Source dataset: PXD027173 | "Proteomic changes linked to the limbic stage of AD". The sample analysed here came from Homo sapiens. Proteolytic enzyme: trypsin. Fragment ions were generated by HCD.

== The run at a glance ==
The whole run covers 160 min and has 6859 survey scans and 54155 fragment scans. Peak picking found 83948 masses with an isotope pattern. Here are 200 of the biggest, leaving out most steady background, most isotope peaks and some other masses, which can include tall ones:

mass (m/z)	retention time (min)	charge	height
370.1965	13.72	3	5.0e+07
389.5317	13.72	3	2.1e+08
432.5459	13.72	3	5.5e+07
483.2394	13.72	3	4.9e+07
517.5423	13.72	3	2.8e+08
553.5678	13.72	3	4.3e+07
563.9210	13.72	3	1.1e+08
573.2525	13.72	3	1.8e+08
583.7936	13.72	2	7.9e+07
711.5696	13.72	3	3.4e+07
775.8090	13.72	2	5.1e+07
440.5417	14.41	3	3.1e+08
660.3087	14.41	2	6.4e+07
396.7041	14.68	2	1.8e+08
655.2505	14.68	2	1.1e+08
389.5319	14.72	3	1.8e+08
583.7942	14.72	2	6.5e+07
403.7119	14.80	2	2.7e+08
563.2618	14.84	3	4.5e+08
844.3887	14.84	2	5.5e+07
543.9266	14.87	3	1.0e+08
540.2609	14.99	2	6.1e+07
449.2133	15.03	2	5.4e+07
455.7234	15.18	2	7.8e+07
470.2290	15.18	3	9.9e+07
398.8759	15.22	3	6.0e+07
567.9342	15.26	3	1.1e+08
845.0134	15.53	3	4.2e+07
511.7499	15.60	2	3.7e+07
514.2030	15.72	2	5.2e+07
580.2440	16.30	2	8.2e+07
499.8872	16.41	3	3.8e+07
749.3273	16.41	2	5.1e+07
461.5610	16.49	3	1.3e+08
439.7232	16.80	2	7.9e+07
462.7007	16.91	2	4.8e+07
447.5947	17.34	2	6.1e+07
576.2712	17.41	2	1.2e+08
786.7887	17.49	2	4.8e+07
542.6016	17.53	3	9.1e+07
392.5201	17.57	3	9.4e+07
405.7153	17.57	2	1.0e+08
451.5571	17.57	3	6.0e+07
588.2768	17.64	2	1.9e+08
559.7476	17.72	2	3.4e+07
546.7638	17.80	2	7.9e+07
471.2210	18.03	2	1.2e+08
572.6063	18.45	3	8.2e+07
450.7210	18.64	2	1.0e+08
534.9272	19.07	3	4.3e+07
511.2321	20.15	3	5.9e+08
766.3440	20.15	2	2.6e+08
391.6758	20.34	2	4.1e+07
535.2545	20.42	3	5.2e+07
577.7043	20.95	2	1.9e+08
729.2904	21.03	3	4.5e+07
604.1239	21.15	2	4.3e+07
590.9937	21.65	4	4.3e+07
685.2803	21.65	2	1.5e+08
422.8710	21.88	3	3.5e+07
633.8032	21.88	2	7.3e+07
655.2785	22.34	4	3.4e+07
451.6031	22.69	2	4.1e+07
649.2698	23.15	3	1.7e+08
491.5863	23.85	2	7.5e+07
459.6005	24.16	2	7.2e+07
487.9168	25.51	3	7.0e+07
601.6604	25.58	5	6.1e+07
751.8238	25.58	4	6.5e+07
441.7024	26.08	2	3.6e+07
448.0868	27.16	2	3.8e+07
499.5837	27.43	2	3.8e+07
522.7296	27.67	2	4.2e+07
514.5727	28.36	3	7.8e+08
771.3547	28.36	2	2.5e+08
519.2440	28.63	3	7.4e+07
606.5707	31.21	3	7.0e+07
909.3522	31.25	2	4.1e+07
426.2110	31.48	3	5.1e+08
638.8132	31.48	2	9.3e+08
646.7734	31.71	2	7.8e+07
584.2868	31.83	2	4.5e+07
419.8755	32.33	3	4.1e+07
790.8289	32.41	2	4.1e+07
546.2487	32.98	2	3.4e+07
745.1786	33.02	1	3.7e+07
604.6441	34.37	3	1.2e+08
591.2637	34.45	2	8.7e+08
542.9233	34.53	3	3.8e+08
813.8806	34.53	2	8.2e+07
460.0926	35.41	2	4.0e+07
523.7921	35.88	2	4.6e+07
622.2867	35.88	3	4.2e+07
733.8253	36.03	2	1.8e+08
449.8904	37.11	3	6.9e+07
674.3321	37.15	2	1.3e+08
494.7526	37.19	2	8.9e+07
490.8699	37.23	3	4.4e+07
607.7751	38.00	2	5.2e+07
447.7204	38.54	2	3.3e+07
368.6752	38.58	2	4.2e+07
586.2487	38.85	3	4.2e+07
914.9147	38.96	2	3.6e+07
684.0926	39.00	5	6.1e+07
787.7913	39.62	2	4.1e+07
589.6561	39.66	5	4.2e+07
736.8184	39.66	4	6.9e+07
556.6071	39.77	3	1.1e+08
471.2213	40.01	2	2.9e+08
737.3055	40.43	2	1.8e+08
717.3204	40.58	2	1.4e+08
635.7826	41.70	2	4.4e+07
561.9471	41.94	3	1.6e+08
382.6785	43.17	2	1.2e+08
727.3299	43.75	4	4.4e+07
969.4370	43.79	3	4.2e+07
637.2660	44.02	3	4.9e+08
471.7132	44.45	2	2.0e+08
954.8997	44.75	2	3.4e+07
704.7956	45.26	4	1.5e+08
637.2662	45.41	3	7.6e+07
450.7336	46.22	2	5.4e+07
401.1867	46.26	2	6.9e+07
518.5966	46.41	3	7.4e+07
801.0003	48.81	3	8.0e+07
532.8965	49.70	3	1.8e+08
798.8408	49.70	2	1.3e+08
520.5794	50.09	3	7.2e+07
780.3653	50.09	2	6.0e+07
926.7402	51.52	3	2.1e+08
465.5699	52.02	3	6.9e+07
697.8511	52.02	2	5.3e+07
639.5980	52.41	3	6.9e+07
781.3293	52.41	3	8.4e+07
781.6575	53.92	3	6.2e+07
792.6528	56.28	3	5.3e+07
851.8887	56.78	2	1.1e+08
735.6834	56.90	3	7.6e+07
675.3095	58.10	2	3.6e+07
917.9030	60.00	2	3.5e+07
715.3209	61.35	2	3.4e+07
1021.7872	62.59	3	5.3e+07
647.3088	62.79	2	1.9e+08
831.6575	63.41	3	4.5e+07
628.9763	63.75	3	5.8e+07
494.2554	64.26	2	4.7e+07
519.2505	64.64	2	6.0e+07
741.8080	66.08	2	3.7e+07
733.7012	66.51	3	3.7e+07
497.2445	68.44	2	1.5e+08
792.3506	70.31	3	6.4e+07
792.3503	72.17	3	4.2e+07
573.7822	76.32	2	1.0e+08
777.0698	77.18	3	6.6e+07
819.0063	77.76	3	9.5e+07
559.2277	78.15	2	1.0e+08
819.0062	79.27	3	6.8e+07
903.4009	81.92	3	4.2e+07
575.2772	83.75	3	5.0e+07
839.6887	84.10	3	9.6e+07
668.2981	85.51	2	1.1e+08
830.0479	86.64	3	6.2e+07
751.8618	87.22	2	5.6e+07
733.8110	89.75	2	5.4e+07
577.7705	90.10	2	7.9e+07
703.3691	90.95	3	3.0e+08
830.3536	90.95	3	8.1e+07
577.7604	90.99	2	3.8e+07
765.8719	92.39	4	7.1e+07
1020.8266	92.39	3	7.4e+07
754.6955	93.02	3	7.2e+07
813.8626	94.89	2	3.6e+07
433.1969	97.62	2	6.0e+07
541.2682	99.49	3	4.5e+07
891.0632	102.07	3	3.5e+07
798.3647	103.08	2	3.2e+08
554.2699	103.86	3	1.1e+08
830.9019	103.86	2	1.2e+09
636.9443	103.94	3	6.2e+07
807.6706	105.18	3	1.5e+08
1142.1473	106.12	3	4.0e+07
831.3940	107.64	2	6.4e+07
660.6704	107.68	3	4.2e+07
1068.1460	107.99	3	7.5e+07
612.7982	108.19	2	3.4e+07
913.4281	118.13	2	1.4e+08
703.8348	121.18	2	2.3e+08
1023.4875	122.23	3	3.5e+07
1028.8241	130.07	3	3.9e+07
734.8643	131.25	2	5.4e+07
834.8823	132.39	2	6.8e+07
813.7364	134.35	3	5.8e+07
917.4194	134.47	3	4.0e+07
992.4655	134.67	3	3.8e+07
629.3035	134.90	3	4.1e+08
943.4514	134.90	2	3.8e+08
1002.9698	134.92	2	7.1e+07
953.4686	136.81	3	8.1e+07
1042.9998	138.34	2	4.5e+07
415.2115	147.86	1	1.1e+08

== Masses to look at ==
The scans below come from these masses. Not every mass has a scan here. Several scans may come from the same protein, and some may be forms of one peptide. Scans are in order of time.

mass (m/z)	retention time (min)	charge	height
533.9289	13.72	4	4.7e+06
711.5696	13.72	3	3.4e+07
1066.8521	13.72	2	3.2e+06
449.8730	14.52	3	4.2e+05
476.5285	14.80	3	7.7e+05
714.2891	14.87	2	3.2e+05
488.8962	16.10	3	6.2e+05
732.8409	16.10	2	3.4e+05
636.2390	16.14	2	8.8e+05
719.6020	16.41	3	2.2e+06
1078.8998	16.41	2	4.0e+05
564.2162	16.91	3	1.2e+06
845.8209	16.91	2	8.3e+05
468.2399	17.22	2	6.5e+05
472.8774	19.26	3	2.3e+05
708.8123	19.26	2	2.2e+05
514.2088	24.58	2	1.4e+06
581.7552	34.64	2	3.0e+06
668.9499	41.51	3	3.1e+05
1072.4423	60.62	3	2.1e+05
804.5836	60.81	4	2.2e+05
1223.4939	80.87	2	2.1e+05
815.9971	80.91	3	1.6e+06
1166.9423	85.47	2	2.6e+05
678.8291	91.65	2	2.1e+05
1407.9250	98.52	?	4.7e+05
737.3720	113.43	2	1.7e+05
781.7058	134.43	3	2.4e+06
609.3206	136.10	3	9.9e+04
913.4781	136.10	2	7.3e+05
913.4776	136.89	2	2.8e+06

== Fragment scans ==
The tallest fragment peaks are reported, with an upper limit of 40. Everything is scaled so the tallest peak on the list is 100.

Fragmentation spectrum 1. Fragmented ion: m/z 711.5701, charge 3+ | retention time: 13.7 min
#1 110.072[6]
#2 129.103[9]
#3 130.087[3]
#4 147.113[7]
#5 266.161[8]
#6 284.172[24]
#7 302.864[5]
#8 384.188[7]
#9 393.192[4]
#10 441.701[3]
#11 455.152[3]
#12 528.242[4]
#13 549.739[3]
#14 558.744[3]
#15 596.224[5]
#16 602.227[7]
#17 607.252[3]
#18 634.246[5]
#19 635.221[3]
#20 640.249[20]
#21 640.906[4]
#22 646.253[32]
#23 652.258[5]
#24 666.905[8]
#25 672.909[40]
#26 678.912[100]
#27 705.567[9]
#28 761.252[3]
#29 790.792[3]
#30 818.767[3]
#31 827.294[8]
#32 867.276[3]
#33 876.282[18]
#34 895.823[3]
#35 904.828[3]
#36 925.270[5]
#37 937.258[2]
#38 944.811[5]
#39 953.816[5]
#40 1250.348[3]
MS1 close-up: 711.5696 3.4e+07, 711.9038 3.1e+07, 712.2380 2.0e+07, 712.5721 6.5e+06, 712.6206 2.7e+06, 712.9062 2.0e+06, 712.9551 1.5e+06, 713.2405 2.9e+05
Assignment: DDSHS[Phospho]AEDS[Phospho]EDEKEDHK
Chance of being right: 98%
Assigned peaks: 678.912: precursor-98^3 | 284.172: y2 | 876.282: b15-98^2 | 705.567: precursor-18^3 | 129.103: y1-18 | 266.161: y2-18 | 384.188: y6-18^2 | 147.113: y1 | 110.072: Imm-H | 925.270: b15^2 | 944.811: b16-98^2 | 393.192: y6^2 | 528.242: y4 | 607.252: y10-98^2 | 549.739: y9-98^2 | 818.767: b14-98^2 | 441.701: y7-18^2 | 1250.348: b11-98 | 130.087: y1-17 | 790.792: y13-98^2 | 455.152: b4 | 937.258: b8

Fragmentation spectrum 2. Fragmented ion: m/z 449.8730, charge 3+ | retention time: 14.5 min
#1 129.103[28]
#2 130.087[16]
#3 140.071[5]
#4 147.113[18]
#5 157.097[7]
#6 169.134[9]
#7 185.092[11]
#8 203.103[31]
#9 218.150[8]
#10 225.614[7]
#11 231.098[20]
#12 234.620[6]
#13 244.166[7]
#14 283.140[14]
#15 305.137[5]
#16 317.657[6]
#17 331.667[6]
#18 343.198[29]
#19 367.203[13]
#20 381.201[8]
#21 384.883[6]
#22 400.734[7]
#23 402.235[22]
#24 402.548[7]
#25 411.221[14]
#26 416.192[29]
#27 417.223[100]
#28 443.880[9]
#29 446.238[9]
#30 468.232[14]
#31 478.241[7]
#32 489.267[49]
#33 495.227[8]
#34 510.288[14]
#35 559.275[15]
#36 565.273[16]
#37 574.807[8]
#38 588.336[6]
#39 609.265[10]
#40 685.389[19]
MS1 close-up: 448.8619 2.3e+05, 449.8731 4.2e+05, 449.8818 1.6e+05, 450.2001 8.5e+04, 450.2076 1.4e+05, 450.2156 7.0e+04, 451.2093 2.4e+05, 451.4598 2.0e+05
Assignment: RHSSPSSPTS[Phospho]PK
Chance of being right: 55%
Other possibilities: RHSSPSSPT[Phospho]SPK 35%; RHSSPSS[Phospho]PTSPK 5%
Too few site-determining ions to place the modification firmly.
Assigned peaks for the first candidate: 129.103: y1-18 | 147.113: y1 | 130.087: y1-17 | 468.232: b4 | 609.265: y5 | 381.201: b3 | 157.097: y3-98^2 | 225.614: b4-18^2 | 244.166: y2 | 317.657: b6-18^2 | 234.620: b4^2 | 305.137: y5^2

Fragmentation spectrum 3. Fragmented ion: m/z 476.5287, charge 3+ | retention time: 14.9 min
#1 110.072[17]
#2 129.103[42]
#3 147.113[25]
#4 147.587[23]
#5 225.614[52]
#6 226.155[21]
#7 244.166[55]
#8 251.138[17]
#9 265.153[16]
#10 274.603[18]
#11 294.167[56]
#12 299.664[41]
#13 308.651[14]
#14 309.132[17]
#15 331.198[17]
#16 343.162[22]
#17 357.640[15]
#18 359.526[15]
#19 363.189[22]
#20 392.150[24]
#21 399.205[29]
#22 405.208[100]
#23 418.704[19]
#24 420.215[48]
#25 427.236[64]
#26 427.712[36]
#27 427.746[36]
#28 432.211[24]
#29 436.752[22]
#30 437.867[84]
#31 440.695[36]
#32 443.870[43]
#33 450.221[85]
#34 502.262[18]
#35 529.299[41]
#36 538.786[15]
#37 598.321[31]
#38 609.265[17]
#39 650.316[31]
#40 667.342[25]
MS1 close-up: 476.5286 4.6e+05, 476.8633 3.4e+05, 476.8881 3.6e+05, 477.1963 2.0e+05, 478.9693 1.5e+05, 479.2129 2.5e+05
Assignment: RHSS[Phospho]PSS[Phospho]PTSPK
Chance of being right: 60%
Other possibilities: RHS[Phospho]SPSS[Phospho]PTSPK 25%; RHSS[Phospho]PS[Phospho]SPTSPK 10%
Too few site-determining ions to place the modification firmly.
Assigned peaks for the first candidate: 450.221: b4-98 | 294.167: b2 | 244.166: y2 | 225.614: b4-98^2 | 443.870: precursor-98^3 | 129.103: y1-18 | 299.664: y6-98^2 | 529.299: y5 | 440.695: y8^2 | 598.321: y6-98 | 147.113: y1 | 147.587: b2^2 | 363.189: b3-18 | 226.155: y2-18 | 274.603: b4^2 | 331.198: y3 | 110.072: Imm-H | 265.153: y5^2 | 357.640: b6-18^2

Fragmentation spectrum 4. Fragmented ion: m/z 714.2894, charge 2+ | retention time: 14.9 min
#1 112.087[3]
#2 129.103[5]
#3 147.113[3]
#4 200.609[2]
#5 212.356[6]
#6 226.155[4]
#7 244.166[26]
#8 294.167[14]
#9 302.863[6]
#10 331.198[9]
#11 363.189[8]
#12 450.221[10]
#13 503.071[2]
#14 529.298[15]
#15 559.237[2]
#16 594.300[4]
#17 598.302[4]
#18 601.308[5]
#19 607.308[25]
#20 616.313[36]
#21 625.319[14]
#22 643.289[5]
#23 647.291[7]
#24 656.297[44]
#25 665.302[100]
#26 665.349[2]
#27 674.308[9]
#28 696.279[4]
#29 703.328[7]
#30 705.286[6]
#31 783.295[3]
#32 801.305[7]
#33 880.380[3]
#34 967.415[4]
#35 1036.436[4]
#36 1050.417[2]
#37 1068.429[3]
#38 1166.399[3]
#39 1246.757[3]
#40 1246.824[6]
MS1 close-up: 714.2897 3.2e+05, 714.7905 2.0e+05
Assignment: RHS[Phospho]SPSS[Phospho]PTSPK
Chance of being right: 75%
Other possibilities: RHS[Phospho]SPS[Phospho]SPTSPK 10%; RHSS[Phospho]PSS[Phospho]PTSPK 5%
Too few site-determining ions to place the modification firmly.
Assigned peaks for the first candidate: 665.302: precursor-98^2 | 244.166: y2 | 529.298: y5 | 294.167: b2 | 450.221: b4-98 | 331.198: y3 | 363.189: b3-98 | 801.305: b7-98 | 705.286: precursor-18^2 | 129.103: y1-18 | 967.415: y9 | 226.155: y2-18 | 1036.436: y10-98 | 880.380: y8 | 147.113: y1 | 1166.399: b10-18 | 112.087: Imm-R-17

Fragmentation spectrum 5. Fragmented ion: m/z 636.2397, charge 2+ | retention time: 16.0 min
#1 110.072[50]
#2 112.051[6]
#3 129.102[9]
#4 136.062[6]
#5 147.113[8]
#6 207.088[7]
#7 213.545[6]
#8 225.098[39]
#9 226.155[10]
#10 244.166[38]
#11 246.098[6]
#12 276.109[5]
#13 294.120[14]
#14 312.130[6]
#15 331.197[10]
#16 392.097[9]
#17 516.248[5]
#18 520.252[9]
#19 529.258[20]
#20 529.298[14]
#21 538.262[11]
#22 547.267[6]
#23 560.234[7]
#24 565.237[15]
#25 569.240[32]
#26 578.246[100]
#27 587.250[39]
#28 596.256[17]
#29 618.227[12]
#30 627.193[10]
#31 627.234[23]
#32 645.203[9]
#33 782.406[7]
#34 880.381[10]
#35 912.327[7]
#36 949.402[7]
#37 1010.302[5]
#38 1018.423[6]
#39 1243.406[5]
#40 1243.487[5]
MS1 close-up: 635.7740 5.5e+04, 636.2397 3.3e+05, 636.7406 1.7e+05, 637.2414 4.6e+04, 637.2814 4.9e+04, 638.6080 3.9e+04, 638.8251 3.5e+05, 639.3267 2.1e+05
Assignment: HSS[Phospho]PSS[Phospho]PTSPK
Chance of being right: 80%
Other possibilities: HSS[Phospho]PS[Phospho]SPTSPK 15%
Too few site-determining ions to place the modification firmly.
Assigned peaks for the first candidate: 110.072: Imm-H | 587.250: precursor-98^2 | 225.098: b2 | 244.166: y2 | 627.234: precursor-18^2 | 529.298: y5 | 294.120: b3-98 | 880.381: y8 | 331.197: y3 | 226.155: y2-18 | 129.102: y1-18 | 645.203: b6-98 | 392.097: b3 | 147.113: y1 | 207.088: b2-18 | 949.402: y9-98 | 782.406: y8-98 | 1010.302: b9-18

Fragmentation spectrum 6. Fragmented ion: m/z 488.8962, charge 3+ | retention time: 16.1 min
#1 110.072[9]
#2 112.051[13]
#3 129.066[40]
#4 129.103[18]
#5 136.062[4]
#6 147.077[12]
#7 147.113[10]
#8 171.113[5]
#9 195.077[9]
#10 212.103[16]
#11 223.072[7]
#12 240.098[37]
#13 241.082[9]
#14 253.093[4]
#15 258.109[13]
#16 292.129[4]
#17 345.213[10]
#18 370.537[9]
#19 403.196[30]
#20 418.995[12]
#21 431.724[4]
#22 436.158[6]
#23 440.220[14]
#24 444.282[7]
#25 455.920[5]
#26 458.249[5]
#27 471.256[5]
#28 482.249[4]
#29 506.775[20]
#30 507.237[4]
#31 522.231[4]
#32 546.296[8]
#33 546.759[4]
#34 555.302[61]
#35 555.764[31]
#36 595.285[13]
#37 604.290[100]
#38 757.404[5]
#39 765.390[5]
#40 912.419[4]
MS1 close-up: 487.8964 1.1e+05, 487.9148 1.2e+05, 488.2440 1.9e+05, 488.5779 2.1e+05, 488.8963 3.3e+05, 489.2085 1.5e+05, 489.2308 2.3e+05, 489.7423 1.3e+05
Assignment: EQPPTSGKQS[Phospho]PTK
Chance of being right: 80%
Other possibilities: EQPPTS[Phospho]GKQSPTK 10%
Too few site-determining ions to place the modification firmly.
Assigned peaks for the first candidate: 604.290: y11^2 | 555.302: y11-98^2 | 240.098: b2-18 | 555.764: y10^2 | 403.196: y11^3 | 506.775: y10-98^2 | 129.103: y1-18 | 258.109: b2 | 595.285: y11-18^2 | 345.213: y3 | 147.113: y1 | 241.082: b2-17 | 458.249: y9-98^2 | 471.256: internal PTSGK | 546.759: y10-18^2 | 507.237: y9^2 | 912.419: y8

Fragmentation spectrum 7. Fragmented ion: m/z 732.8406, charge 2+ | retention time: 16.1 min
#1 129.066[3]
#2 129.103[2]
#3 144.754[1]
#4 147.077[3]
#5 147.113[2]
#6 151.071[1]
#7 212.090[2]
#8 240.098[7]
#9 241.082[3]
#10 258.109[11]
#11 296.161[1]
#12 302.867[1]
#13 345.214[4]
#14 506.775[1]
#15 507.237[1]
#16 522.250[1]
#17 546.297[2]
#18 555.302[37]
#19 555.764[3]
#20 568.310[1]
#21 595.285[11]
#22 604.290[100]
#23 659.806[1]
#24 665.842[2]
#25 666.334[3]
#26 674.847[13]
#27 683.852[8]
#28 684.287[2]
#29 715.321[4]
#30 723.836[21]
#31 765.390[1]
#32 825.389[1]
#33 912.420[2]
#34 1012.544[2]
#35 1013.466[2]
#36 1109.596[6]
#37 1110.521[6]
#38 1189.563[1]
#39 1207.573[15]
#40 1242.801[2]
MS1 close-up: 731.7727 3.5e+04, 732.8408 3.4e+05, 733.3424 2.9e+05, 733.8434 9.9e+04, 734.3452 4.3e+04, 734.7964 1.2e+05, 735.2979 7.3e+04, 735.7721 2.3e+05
Assignment: EQPPTSGKQS[Phospho]PTK
Chance of being right: 98%
Assigned peaks: 604.290: y11^2 | 555.302: y11-98^2 | 723.836: precursor-18^2 | 1207.573: y11 | 258.109: b2 | 595.285: y11-18^2 | 683.852: precursor-98^2 | 240.098: b2-18 | 1110.521: y10 | 1109.596: y11-98 | 345.214: y3 | 555.764: y10^2 | 241.082: b2-17 | 1013.466: y9 | 147.113: y1 | 1012.544: y10-98 | 129.103: y1-18 | 912.420: y8 | 659.806: y12-17^2 | 568.310: internal PPTSGK | 296.161: internal PPT | 1189.563: y11-18 | 506.775: y10-98^2 | 825.389: y7 | 507.237: y9^2

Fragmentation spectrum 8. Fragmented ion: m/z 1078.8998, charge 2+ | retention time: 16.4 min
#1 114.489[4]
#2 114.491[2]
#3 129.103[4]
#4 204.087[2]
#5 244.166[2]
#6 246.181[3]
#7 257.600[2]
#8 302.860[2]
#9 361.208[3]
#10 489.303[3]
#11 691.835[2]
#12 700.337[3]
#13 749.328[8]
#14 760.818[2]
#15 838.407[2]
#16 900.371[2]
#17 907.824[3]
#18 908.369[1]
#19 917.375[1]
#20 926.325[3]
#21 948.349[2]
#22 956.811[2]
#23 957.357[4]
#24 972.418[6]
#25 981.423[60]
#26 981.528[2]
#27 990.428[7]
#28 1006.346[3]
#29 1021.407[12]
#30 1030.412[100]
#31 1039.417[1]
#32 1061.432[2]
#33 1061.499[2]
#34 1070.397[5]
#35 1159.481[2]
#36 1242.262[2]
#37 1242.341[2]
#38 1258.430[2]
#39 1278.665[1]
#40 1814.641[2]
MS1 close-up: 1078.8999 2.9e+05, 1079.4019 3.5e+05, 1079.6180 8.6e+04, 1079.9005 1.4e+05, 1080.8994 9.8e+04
Assignment: S[Phospho]GKNSQEDSEDS[Phospho]EDKDVK
Chance of being right: 75%
Other possibilities: SGKNS[Phospho]QEDSEDS[Phospho]EDKDVK 10%
Too few site-determining ions to place the modification firmly.
Assigned peaks for the first candidate: 129.103: y1-18 | 361.208: y3 | 246.181: y2 | 489.303: y4 | 926.325: b8 | 900.371: y7

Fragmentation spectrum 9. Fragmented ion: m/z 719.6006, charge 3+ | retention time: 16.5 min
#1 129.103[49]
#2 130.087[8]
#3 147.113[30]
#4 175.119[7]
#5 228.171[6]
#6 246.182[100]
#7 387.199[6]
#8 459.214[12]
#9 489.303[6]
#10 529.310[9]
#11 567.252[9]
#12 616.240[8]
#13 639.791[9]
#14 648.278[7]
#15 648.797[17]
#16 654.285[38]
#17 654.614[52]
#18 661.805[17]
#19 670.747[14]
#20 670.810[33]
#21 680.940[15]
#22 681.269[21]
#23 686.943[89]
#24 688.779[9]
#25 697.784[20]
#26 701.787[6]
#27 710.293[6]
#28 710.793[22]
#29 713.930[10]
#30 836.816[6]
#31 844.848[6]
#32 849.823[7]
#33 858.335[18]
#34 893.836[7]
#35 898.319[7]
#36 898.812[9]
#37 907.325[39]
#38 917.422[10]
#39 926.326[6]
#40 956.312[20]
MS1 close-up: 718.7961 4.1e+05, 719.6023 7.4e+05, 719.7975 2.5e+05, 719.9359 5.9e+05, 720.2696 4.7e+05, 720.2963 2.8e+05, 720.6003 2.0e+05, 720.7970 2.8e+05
Assignment: SGKNS[Phospho]QEDSEDS[Phospho]EDKDVK
Chance of being right: 85%
Other possibilities: SGKNS[Phospho]QEDS[Phospho]EDSEDKDVK 5%
Too few site-determining ions to place the modification firmly.
Assigned peaks for the first candidate: 246.182: y2 | 686.943: precursor-98^3 | 129.103: y1-18 | 907.325: b16-98^2 | 147.113: y1 | 956.312: b16^2 | 459.214: y8-98^2 | 713.930: precursor-17^3 | 917.422: y8-98 | 567.252: y10-98^2 | 130.087: y1-17 | 616.240: y10^2 | 893.836: y15-98^2 | 228.171: y2-18 | 836.816: y14-98^2 | 489.303: y4 | 387.199: b4 | 926.326: b8

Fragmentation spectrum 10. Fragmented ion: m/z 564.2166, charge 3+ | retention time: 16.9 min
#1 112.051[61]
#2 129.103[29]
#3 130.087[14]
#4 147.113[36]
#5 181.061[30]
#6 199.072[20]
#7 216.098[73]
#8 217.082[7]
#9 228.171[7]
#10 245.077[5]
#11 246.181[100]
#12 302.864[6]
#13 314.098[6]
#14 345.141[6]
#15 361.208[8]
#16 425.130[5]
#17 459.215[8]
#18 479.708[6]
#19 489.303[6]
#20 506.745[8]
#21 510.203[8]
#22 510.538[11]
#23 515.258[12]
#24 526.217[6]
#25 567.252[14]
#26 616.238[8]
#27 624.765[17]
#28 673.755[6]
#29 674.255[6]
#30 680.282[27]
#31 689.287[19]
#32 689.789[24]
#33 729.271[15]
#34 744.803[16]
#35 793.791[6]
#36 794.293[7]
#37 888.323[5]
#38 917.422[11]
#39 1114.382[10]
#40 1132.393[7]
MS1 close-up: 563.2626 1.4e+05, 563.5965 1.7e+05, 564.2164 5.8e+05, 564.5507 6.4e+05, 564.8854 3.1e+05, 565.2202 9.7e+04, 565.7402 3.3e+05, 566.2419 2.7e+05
Relative to scan 9, this peptide measures about 466.15 Da lighter. The peaks in common include scan 9's y1, y2, y4 and y10^2.
Assignment: SQEDSEDS[Phospho]EDKDVK
Chance of being right: 95%
Assigned peaks: 246.181: y2 | 216.098: b2 | 147.113: y1 | 129.103: y1-18 | 689.789: y12-98^2 M+1 | 199.072: b2-17 | 689.287: y12-98^2 | 624.765: y11-98^2 | 729.271: y12-18^2 | 130.087: y1-17 | 567.252: y10-98^2 | 917.422: y8-98 | 616.238: y10^2 | 459.215: y8-98^2 | 361.208: y3 | 794.293: y13-17^2 M+1 | 228.171: y2-18 | 217.082: internal SE | 674.255: y11^2 M+1 | 489.303: y4 | 345.141: b3 | 673.755: y11^2 | 793.791: y13-17^2 | 245.077: internal ED

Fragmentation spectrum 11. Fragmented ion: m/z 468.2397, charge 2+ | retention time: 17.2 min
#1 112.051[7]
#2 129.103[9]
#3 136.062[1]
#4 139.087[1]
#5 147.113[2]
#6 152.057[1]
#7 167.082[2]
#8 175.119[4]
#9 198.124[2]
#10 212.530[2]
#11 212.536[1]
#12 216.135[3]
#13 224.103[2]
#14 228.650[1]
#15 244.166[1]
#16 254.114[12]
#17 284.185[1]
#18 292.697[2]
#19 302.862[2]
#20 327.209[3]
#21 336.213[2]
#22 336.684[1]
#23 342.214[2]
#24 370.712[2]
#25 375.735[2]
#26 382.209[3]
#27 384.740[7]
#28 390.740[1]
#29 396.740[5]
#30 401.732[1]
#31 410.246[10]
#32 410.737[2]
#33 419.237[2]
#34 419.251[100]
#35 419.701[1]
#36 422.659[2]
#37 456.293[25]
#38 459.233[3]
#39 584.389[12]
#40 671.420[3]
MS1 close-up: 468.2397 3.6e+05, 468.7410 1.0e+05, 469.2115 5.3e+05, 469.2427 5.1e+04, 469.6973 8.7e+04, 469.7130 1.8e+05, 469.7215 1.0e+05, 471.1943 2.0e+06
Assignment: S[Phospho]PSKPLAR
Chance of being right: 99%
Assigned peaks: 419.251: precursor-98^2 | 456.293: y4 | 584.389: y5 | 254.114: b3-98 | 384.740: y7^2 | 175.119: y1 | 382.209: b4-98 | 459.233: precursor-18^2 | 327.209: y6-18^2 | 216.135: internal SK | 671.420: y6 | 292.697: y5^2 | 375.735: y7-18^2 | 198.124: internal SK-18 | 167.082: b2-98 | 336.213: y6^2 | 342.214: y3-17 | 284.185: y5-17^2 | 228.650: y4^2

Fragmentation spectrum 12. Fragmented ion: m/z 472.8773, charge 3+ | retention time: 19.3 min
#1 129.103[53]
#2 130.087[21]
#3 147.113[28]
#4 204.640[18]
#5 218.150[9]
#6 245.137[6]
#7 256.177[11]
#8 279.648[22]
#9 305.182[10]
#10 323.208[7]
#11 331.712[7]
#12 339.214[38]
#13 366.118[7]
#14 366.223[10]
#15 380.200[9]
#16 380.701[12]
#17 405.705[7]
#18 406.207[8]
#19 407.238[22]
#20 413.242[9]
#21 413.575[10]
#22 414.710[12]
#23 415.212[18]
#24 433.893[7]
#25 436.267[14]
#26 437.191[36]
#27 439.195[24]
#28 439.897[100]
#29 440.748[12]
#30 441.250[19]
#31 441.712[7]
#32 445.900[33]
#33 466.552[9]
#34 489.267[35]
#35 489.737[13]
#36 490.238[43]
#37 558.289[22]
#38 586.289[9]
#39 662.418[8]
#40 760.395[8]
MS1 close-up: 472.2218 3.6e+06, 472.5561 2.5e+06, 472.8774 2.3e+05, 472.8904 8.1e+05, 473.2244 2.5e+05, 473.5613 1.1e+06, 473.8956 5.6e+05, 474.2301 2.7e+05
Assignment: TPEGS[Phospho]PVHGSGPSK
Chance of being right: 20%
Other possibilities: TPEGSPVHGS[Phospho]GPSK 15%; T[Phospho]PEGSPVHGSGPSK 15%
Too few site-determining ions to place the modification firmly.
Assigned peaks for the first candidate: 129.103: y1-18 | 147.113: y1 | 439.195: y13^3 | 130.087: y1-17

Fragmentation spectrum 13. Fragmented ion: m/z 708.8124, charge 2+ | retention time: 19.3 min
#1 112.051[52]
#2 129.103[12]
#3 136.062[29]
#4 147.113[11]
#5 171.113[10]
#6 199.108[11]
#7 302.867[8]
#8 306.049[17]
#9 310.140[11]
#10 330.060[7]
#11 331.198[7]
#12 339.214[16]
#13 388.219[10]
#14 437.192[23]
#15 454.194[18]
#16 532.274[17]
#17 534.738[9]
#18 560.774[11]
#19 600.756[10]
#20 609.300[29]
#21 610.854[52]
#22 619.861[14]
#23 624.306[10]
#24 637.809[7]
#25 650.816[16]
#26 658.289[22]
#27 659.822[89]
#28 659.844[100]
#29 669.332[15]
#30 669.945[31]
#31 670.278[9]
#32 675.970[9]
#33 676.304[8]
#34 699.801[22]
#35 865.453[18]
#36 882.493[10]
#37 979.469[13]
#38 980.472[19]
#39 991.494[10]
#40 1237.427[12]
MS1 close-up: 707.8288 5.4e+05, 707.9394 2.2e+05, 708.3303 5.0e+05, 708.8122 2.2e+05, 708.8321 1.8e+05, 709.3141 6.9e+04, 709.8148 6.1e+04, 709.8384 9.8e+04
Assignment: TPEGS[Phospho]PVHGSGPSK
Chance of being right: 99%
Assigned peaks: 659.822: precursor-98^2 | 609.300: y13-98^2 | 699.801: precursor-18^2 | 658.289: y13^2 | 454.194: b5-98 | 865.453: y9 | 532.274: y6 | 669.332: y7 | 129.103: y1-18 | 560.774: y12-98^2 | 199.108: b2 | 310.140: b3-18 | 147.113: y1 | 171.113: a2 | 388.219: y4 | 991.494: y11-98 | 600.756: y12-18^2 | 331.198: y3

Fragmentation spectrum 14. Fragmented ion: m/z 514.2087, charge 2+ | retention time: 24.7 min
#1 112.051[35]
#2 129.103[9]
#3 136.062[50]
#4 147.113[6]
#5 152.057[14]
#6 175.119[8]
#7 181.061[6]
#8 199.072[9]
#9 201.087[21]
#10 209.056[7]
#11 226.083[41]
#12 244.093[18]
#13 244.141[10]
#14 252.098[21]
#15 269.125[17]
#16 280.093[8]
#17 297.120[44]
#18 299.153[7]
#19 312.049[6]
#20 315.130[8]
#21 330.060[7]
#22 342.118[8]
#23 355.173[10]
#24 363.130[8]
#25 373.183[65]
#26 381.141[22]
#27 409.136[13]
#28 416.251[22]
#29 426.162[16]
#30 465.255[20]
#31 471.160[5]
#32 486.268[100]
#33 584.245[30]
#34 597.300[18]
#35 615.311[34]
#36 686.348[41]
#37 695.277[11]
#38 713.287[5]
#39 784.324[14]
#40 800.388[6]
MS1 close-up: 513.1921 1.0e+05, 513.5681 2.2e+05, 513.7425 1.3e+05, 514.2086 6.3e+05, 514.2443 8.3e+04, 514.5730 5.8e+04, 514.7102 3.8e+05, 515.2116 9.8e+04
Assignment: ENAELES[Phospho]R
Chance of being right: 99%
Assigned peaks: 486.268: y4-98 | 373.183: y3-98 | 297.120: b3-18 | 686.348: y6-98 | 226.083: b2-18 | 615.311: y5-98 | 584.245: y4 | 201.087: internal AE | 244.093: b2 | 426.162: b4-18 | 784.324: y6 | 695.277: y5-18 | 244.141: y2-98 | 175.119: y1 | 342.118: y2 | 315.130: b3 | 800.388: y7-98 | 713.287: y5 | 471.160: y3

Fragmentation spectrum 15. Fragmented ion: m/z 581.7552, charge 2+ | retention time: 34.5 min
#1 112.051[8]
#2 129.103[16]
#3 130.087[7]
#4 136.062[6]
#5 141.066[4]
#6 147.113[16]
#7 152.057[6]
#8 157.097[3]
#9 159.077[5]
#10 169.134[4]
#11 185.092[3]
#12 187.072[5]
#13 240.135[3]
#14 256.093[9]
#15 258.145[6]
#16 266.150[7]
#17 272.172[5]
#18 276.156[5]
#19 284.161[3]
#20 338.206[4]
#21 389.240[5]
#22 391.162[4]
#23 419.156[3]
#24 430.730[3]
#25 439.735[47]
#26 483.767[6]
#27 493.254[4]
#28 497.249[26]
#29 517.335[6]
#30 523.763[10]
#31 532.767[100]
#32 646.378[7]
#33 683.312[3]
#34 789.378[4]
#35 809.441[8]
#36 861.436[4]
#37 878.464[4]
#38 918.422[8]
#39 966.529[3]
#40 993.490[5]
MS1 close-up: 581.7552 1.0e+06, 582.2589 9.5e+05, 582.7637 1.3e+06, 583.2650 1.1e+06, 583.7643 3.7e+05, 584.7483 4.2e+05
Assignment: ADS[Phospho]YEKLEK
Chance of being right: 99%
Assigned peaks: 532.767: precursor-98^2 | 439.735: y7-98^2 | 497.249: y8-98^2 | 129.103: y1-18 | 147.113: y1 | 256.093: b3-98 | 809.441: y6 | 918.422: b8-98 | 130.087: y1-17 | 646.378: y5 | 258.145: y2-18 | 517.335: y4 | 187.072: b2 | 389.240: y3 | 159.077: a2 | 276.156: y2 | 993.490: y8-98 | 789.378: b7-98 | 878.464: y7-98 | 419.156: b4-98

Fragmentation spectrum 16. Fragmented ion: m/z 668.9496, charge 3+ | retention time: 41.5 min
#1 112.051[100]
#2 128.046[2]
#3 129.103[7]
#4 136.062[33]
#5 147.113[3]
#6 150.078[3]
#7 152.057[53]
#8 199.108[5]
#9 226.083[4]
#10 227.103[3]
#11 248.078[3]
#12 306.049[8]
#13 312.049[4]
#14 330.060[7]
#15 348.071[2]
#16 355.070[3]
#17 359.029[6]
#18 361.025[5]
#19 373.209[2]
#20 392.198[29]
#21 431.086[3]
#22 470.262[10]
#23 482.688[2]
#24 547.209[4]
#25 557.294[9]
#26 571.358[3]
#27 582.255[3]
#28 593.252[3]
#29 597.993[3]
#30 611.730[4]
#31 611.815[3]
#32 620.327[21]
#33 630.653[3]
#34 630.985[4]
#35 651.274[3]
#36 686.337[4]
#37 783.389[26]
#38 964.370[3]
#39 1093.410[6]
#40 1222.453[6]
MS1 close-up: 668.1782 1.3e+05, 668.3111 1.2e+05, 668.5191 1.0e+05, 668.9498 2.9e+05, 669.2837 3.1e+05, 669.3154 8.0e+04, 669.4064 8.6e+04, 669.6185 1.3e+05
Assignment: TPS[Phospho]PKEEDEEPESPPEK
Chance of being right: 95%
Assigned peaks: 392.198: y7^2 | 783.389: y7 | 470.262: y4 | 557.294: y5 | 129.103: y1-18 | 1093.410: b9 | 1222.453: b10 | 199.108: b2 | 547.209: b9^2 | 686.337: y6 | 611.730: b10^2 | 964.370: b8 | 147.113: y1 | 482.688: b8^2 | 373.209: y3

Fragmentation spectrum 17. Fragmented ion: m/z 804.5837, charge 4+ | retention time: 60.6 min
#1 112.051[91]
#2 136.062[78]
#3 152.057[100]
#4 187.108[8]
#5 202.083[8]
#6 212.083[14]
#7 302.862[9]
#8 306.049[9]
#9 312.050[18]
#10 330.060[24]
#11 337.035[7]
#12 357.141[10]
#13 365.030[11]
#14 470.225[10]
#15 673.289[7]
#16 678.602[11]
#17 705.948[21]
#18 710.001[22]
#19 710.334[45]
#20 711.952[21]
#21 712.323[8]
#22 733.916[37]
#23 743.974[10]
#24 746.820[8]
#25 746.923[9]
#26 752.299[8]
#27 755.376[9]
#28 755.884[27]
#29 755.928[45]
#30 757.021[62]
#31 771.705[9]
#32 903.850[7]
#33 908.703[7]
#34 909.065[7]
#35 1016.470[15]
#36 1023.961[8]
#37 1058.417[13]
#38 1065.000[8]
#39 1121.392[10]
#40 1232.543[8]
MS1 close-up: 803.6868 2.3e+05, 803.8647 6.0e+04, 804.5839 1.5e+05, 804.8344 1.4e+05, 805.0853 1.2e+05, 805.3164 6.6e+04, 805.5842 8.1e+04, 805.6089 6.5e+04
Assignment: S[Phospho]KSDNSSHPQKDEGDNPETIMSSGNVNSSS
Chance of being right: 20%
Other possibilities: SKS[Phospho]DNSSHPQKDEGDNPETIMSSGNVNSSS 10%; SKSDNSS[Phospho]HPQKDEGDNPETIMSSGNVNSSS 10%; SKSDNS[Phospho]SHPQKDEGDNPETIMSSGNVNSSS 5%
Too few site-determining ions to place the modification firmly.
Assigned peaks for the first candidate: 711.952: b19^3 | 1058.417: b19-18^2 | 752.299: b13-17^2 | 903.850: b16^2

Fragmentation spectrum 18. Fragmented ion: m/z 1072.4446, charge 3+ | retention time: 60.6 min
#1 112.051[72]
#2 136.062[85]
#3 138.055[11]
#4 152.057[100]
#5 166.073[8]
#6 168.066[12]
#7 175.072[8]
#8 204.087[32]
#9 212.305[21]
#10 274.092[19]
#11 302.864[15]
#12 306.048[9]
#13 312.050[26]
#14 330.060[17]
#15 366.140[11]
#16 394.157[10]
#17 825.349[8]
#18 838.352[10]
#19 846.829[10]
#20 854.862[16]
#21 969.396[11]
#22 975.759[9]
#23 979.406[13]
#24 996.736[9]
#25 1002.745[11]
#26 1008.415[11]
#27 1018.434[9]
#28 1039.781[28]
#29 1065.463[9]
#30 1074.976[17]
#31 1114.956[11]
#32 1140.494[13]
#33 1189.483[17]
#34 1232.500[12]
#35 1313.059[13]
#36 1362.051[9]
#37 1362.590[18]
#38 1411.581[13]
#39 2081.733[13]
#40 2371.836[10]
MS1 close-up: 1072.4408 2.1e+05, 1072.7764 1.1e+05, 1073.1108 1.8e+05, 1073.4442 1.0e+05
Assignment: SKSDNSS[Phospho]HPQKDEGDNPETIMSSGNVNSSS
Chance of being right: 30%
Other possibilities: SKSDNS[Phospho]SHPQKDEGDNPETIMSSGNVNSSS 25%; SKS[Phospho]DNSSHPQKDEGDNPETIMSSGNVNSSS 25%; S[Phospho]KSDNSSHPQKDEGDNPETIMSSGNVNSSS 5%
Too few site-determining ions to place the modification firmly.
Assigned peaks for the first candidate: 1039.781: precursor-98^3 | 1362.590: b26-98^2 | 1189.483: b21^2 | 1074.976: b20-98^2 | 854.862: b16-98^2 | 1411.581: b26^2 | 1140.494: b21-98^2 | 1313.059: b25-98^2 | 969.396: y10 | 1114.956: b20-18^2 | 394.157: y4 | 838.352: y9 | 846.829: b15^2 | 1362.051: b25^2 | 1018.434: b19-98^2 | 825.349: b8-98 | 175.072: y2-18

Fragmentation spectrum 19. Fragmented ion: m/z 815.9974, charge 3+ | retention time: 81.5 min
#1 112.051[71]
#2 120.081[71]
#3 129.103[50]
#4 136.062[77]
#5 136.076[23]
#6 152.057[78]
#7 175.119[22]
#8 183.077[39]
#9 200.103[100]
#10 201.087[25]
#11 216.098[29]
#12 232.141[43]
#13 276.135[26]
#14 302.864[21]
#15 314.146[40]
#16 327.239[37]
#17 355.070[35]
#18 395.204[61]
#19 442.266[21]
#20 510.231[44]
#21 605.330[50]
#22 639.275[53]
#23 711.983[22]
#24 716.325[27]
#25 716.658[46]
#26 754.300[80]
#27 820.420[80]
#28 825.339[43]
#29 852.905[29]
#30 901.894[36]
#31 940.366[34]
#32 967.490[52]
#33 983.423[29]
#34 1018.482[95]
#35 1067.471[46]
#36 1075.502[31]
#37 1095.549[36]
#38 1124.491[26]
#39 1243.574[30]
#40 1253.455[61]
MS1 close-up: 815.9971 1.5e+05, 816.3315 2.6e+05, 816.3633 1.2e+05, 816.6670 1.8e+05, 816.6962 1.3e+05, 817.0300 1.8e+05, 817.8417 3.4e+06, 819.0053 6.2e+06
Assignment: KVVDYSQFQES[Phospho]DDADEDYGR
Chance of being right: 99%
Assigned peaks: 820.420: b7 | 754.300: y6 | 120.081: Imm-F | 395.204: y3 | 1253.455: y11-98 | 639.275: y5 | 967.490: b8 | 605.330: b5 | 510.231: y4 | 825.339: y7 | 232.141: y2 | 327.239: b3 | 1095.549: b9 | 940.366: y8 | 216.098: internal SQ | 276.135: internal QF | 136.076: Imm-Y | 175.119: y1 | 442.266: b4

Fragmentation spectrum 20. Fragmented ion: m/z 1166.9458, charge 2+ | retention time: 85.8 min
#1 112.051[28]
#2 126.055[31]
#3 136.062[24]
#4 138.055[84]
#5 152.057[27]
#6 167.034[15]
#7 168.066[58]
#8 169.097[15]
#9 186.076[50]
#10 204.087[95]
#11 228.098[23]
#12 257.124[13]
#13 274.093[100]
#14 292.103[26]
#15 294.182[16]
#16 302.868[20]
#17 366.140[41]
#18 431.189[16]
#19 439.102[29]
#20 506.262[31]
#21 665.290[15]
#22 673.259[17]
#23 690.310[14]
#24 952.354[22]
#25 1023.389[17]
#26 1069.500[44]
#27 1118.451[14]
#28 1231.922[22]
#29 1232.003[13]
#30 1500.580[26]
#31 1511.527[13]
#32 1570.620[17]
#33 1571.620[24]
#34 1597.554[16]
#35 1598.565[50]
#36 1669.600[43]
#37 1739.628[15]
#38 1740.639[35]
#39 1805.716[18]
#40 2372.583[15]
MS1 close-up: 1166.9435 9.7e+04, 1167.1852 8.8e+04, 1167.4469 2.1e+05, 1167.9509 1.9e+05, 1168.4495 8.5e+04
Assignment: SSAGQYAASDEEDAYDS[Phospho]PDFK
Chance of being right: 90%
Assigned peaks: 506.262: y4 | 1571.620: y14-98 M+1 | 228.098: b3-18 | 1570.620: y14-98 | 673.259: y5 | 1597.554: y13 | 294.182: y2 | 431.189: b5 | 1739.628: y15 | 665.290: b7 | 690.310: y6-98

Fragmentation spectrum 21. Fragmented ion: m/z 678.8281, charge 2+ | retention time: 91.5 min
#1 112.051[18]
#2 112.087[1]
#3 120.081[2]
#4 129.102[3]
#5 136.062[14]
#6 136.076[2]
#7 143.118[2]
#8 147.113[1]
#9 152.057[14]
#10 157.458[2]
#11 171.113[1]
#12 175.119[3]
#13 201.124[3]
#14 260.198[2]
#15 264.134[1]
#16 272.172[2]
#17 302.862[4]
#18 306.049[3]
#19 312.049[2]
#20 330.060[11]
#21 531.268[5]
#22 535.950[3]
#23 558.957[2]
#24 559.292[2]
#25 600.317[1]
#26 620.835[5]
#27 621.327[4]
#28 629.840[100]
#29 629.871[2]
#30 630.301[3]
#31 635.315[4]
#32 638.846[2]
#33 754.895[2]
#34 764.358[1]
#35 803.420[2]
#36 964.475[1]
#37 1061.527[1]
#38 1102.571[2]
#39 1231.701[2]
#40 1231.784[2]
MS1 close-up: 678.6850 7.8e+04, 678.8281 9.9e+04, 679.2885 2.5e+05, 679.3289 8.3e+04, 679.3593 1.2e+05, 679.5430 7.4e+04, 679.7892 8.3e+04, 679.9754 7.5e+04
Assignment: no peptide assigned

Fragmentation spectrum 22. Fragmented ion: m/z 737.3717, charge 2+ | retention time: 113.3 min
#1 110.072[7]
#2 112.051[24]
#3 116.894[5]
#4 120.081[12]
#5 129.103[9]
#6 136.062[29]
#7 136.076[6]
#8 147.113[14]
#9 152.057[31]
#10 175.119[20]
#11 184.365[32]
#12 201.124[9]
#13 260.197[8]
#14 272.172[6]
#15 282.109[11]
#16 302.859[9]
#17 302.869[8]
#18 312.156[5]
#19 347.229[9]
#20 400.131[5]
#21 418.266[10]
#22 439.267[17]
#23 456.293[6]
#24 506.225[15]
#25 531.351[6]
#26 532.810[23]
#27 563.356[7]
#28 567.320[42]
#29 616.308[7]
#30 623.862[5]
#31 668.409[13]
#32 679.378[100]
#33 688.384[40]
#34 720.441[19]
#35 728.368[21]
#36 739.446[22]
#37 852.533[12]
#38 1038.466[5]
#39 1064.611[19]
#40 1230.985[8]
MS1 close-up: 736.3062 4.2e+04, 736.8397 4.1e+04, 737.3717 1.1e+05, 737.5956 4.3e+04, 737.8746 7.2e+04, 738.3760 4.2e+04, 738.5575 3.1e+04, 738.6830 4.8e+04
Assignment: ELS[Phospho]PDIAHLASLK
Chance of being right: 99%
Assigned peaks: 567.320: y11-98^2 | 688.384: precursor-98^2 | 532.810: y10^2 | 739.446: y7 | 728.368: precursor-18^2 | 1064.611: y10 | 147.113: y1 | 668.409: y6 | 852.533: y8 | 418.266: y4 | 347.229: y3 | 201.124: internal SL | 129.103: y1-18 | 260.197: y2 | 110.072: Imm-H | 616.308: y11^2 | 531.351: y5 | 312.156: b3-98 | 1038.466: b9-18 | 623.862: y12-98^2

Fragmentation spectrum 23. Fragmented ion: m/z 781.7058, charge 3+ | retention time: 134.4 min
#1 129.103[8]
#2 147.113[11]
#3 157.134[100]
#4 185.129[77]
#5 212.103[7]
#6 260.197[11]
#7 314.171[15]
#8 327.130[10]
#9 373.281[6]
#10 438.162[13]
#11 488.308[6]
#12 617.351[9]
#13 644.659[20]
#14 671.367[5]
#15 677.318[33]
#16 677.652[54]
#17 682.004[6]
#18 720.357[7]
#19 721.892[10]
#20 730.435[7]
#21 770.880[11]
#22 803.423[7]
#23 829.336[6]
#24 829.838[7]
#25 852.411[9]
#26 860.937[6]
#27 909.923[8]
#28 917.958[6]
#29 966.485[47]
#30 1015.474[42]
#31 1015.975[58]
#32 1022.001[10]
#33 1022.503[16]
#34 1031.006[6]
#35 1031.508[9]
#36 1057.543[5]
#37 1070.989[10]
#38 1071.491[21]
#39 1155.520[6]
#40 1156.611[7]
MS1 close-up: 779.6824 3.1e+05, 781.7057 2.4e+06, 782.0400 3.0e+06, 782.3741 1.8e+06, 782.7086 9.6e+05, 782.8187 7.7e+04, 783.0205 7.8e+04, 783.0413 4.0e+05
Assignment: AIEPNDYTGKVS[Phospho]EEIEDIIK
Chance of being right: 99%
Assigned peaks: 157.134: a2 | 185.129: b2 | 1015.975: y17^2 M+1 | 677.652: y17^3 M+1 | 966.485: y17-98^2 | 1015.474: y17^2 | 677.318: y17^3 | 1071.491: y18-18^2 M+1 | 314.171: b3 | 147.113: y1 | 770.880: y13^2 | 260.197: y2 | 327.130: internal PND | 721.892: y13-98^2 | 1070.989: y18-18^2 | 1031.508: y18-98^2 M+1 | 852.411: y14^2 | 617.351: y5 | 129.103: y1-18 | 909.923: y15^2 | 803.423: y14-98^2 | 730.435: y6 | 720.357: y12^2 | 1156.611: y10-98 | 212.103: internal PN | 917.958: y16-98^2 | 373.281: y3 | 1031.006: y18-98^2 | 488.308: y4 | 1155.520: y9 | 860.937: y15-98^2 | 1057.543: y9-98 | 671.367: y12-98^2

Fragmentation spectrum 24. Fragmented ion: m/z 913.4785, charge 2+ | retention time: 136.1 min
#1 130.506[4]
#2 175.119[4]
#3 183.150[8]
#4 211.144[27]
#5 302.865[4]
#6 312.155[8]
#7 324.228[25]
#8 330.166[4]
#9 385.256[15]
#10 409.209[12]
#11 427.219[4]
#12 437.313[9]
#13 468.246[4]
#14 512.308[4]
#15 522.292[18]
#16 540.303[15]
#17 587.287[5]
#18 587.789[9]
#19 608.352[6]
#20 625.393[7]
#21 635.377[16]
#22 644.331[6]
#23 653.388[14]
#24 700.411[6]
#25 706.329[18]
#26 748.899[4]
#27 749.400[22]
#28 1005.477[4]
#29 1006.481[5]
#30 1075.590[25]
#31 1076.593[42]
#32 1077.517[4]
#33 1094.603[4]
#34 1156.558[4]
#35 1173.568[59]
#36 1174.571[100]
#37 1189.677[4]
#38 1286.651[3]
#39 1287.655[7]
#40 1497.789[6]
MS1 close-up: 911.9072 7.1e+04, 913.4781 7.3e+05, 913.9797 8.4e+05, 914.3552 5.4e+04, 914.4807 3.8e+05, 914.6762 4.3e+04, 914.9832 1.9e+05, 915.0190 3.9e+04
Assignment: LSEPLLPAGLEPGS[Phospho]PLR
Chance of being right: 99%
Assigned peaks: 1173.568: y11 | 211.144: internal PL | 324.228: internal PLL | 1075.590: y11-98 | 706.329: y6 | 522.292: b5-18 | 635.377: b6-18 | 385.256: y3 | 540.303: b5 | 653.388: b6 | 409.209: b4-18 | 312.155: b3-18 | 183.150: internal PL-28 | 625.393: a6 | 608.352: y6-98 | 587.287: y11^2 | 330.166: b3 | 512.308: a5 | 427.219: b4 | 175.119: y1 | 748.899: y14^2 | 1005.477: y9 | 468.246: internal PAGLE | 1286.651: y12

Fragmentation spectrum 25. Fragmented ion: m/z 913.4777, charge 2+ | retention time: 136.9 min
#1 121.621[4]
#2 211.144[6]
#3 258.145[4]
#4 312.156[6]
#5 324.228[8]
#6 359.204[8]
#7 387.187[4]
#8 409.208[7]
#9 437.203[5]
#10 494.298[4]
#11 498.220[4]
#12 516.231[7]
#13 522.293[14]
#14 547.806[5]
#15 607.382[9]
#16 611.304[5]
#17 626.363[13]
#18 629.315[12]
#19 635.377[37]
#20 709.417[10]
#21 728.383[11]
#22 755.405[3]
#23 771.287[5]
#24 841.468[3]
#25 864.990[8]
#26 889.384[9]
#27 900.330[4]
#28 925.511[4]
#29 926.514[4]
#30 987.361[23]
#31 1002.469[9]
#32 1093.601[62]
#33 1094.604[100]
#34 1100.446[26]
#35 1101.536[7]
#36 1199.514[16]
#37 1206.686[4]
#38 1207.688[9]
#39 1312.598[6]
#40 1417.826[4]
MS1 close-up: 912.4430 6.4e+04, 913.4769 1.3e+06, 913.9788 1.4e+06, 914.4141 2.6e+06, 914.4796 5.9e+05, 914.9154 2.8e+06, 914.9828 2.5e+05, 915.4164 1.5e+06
Assignment: LS[Phospho]EPLLPAGLEPGSPLR
Chance of being right: 90%
Assigned peaks: 1093.601: y11 | 635.377: b6-98 | 522.293: b5-98 | 626.363: y6 | 324.228: internal PLL | 409.208: b4-98 | 312.156: b3-98 | 1206.686: y12 | 925.511: y9 | 755.405: y7

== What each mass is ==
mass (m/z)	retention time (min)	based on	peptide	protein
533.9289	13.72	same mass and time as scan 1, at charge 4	DDSHS[Phospho]AEDS[Phospho]EDEKEDHK	NUCKS1
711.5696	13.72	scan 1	DDSHS[Phospho]AEDS[Phospho]EDEKEDHK	NUCKS1
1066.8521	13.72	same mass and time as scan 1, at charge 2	DDSHS[Phospho]AEDS[Phospho]EDEKEDHK	NUCKS1
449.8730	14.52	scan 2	RHSSPSSPTS[Phospho]PK (site uncertain)	CDK14
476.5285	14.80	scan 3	RHSS[Phospho]PSS[Phospho]PTSPK (site uncertain)	CDK14
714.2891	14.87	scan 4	RHS[Phospho]SPSS[Phospho]PTSPK (site uncertain)	CDK14
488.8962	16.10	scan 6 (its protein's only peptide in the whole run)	EQPPTSGKQS[Phospho]PTK (site uncertain)	NOS1 (rests on one peptide)
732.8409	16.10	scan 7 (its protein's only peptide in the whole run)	EQPPTSGKQS[Phospho]PTK	NOS1 (rests on one peptide)
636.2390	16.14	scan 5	HSS[Phospho]PSS[Phospho]PTSPK (site uncertain)	CDK14
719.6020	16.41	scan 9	SGKNS[Phospho]QEDSEDS[Phospho]EDKDVK (site uncertain)	NUCKS1
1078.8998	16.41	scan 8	S[Phospho]GKNSQEDSEDS[Phospho]EDKDVK (site uncertain)	NUCKS1
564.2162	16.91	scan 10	SQEDSEDS[Phospho]EDKDVK	NUCKS1
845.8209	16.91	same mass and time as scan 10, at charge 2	SQEDSEDS[Phospho]EDKDVK	NUCKS1
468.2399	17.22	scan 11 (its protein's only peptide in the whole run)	S[Phospho]PSKPLAR	PTPN4 (rests on one peptide)
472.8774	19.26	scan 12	TPEGS[Phospho]PVHGSGPSK (only a guess)	APC2, if the peptide is right
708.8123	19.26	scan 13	TPEGS[Phospho]PVHGSGPSK	APC2
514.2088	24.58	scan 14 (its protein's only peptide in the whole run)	ENAELES[Phospho]R	KRT32 (or a close relative), a contaminant (rests on one peptide)
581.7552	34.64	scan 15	ADS[Phospho]YEKLEK	CDK14
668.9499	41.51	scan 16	TPS[Phospho]PKEEDEEPESPPEK	NUCKS1
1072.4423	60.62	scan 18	SKSDNSS[Phospho]HPQKDEGDNPETIMSSGNVNSSS (site uncertain)	S1PR1
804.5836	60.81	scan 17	S[Phospho]KSDNSSHPQKDEGDNPETIMSSGNVNSSS (only a guess)	S1PR1, if the peptide is right
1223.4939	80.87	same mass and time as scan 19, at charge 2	KVVDYSQFQES[Phospho]DDADEDYGR	NUCKS1
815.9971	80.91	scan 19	KVVDYSQFQES[Phospho]DDADEDYGR	NUCKS1
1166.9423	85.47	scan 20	SSAGQYAASDEEDAYDS[Phospho]PDFK	RIMBP2
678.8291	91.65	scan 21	not assigned	-
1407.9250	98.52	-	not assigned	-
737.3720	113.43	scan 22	ELS[Phospho]PDIAHLASLK	LRRC47
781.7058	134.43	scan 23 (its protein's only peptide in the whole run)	AIEPNDYTGKVS[Phospho]EEIEDIIK	GGCT (rests on one peptide)
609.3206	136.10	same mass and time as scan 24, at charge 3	LSEPLLPAGLEPGS[Phospho]PLR	TTYH1
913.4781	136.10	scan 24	LSEPLLPAGLEPGS[Phospho]PLR	TTYH1
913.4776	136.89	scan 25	LS[Phospho]EPLLPAGLEPGSPLR	TTYH1

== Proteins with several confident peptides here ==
- Scans 1, 8, 9, 10, 16 and 19: 5 peptides of Nuclear ubiquitous casein and cyclin-dependent kinase substrate 1 (NUCKS1, Q9H1E3). These scans cover residues 9-28, 50-67, 71-87 and 202-218 of its 243 residues.
- Scans 2, 3, 4, 5 and 15: 3 peptides of Cyclin-dependent kinase 14 (CDK14, O94921). These scans cover residues 117-128 and 132-140 of its 469 residues.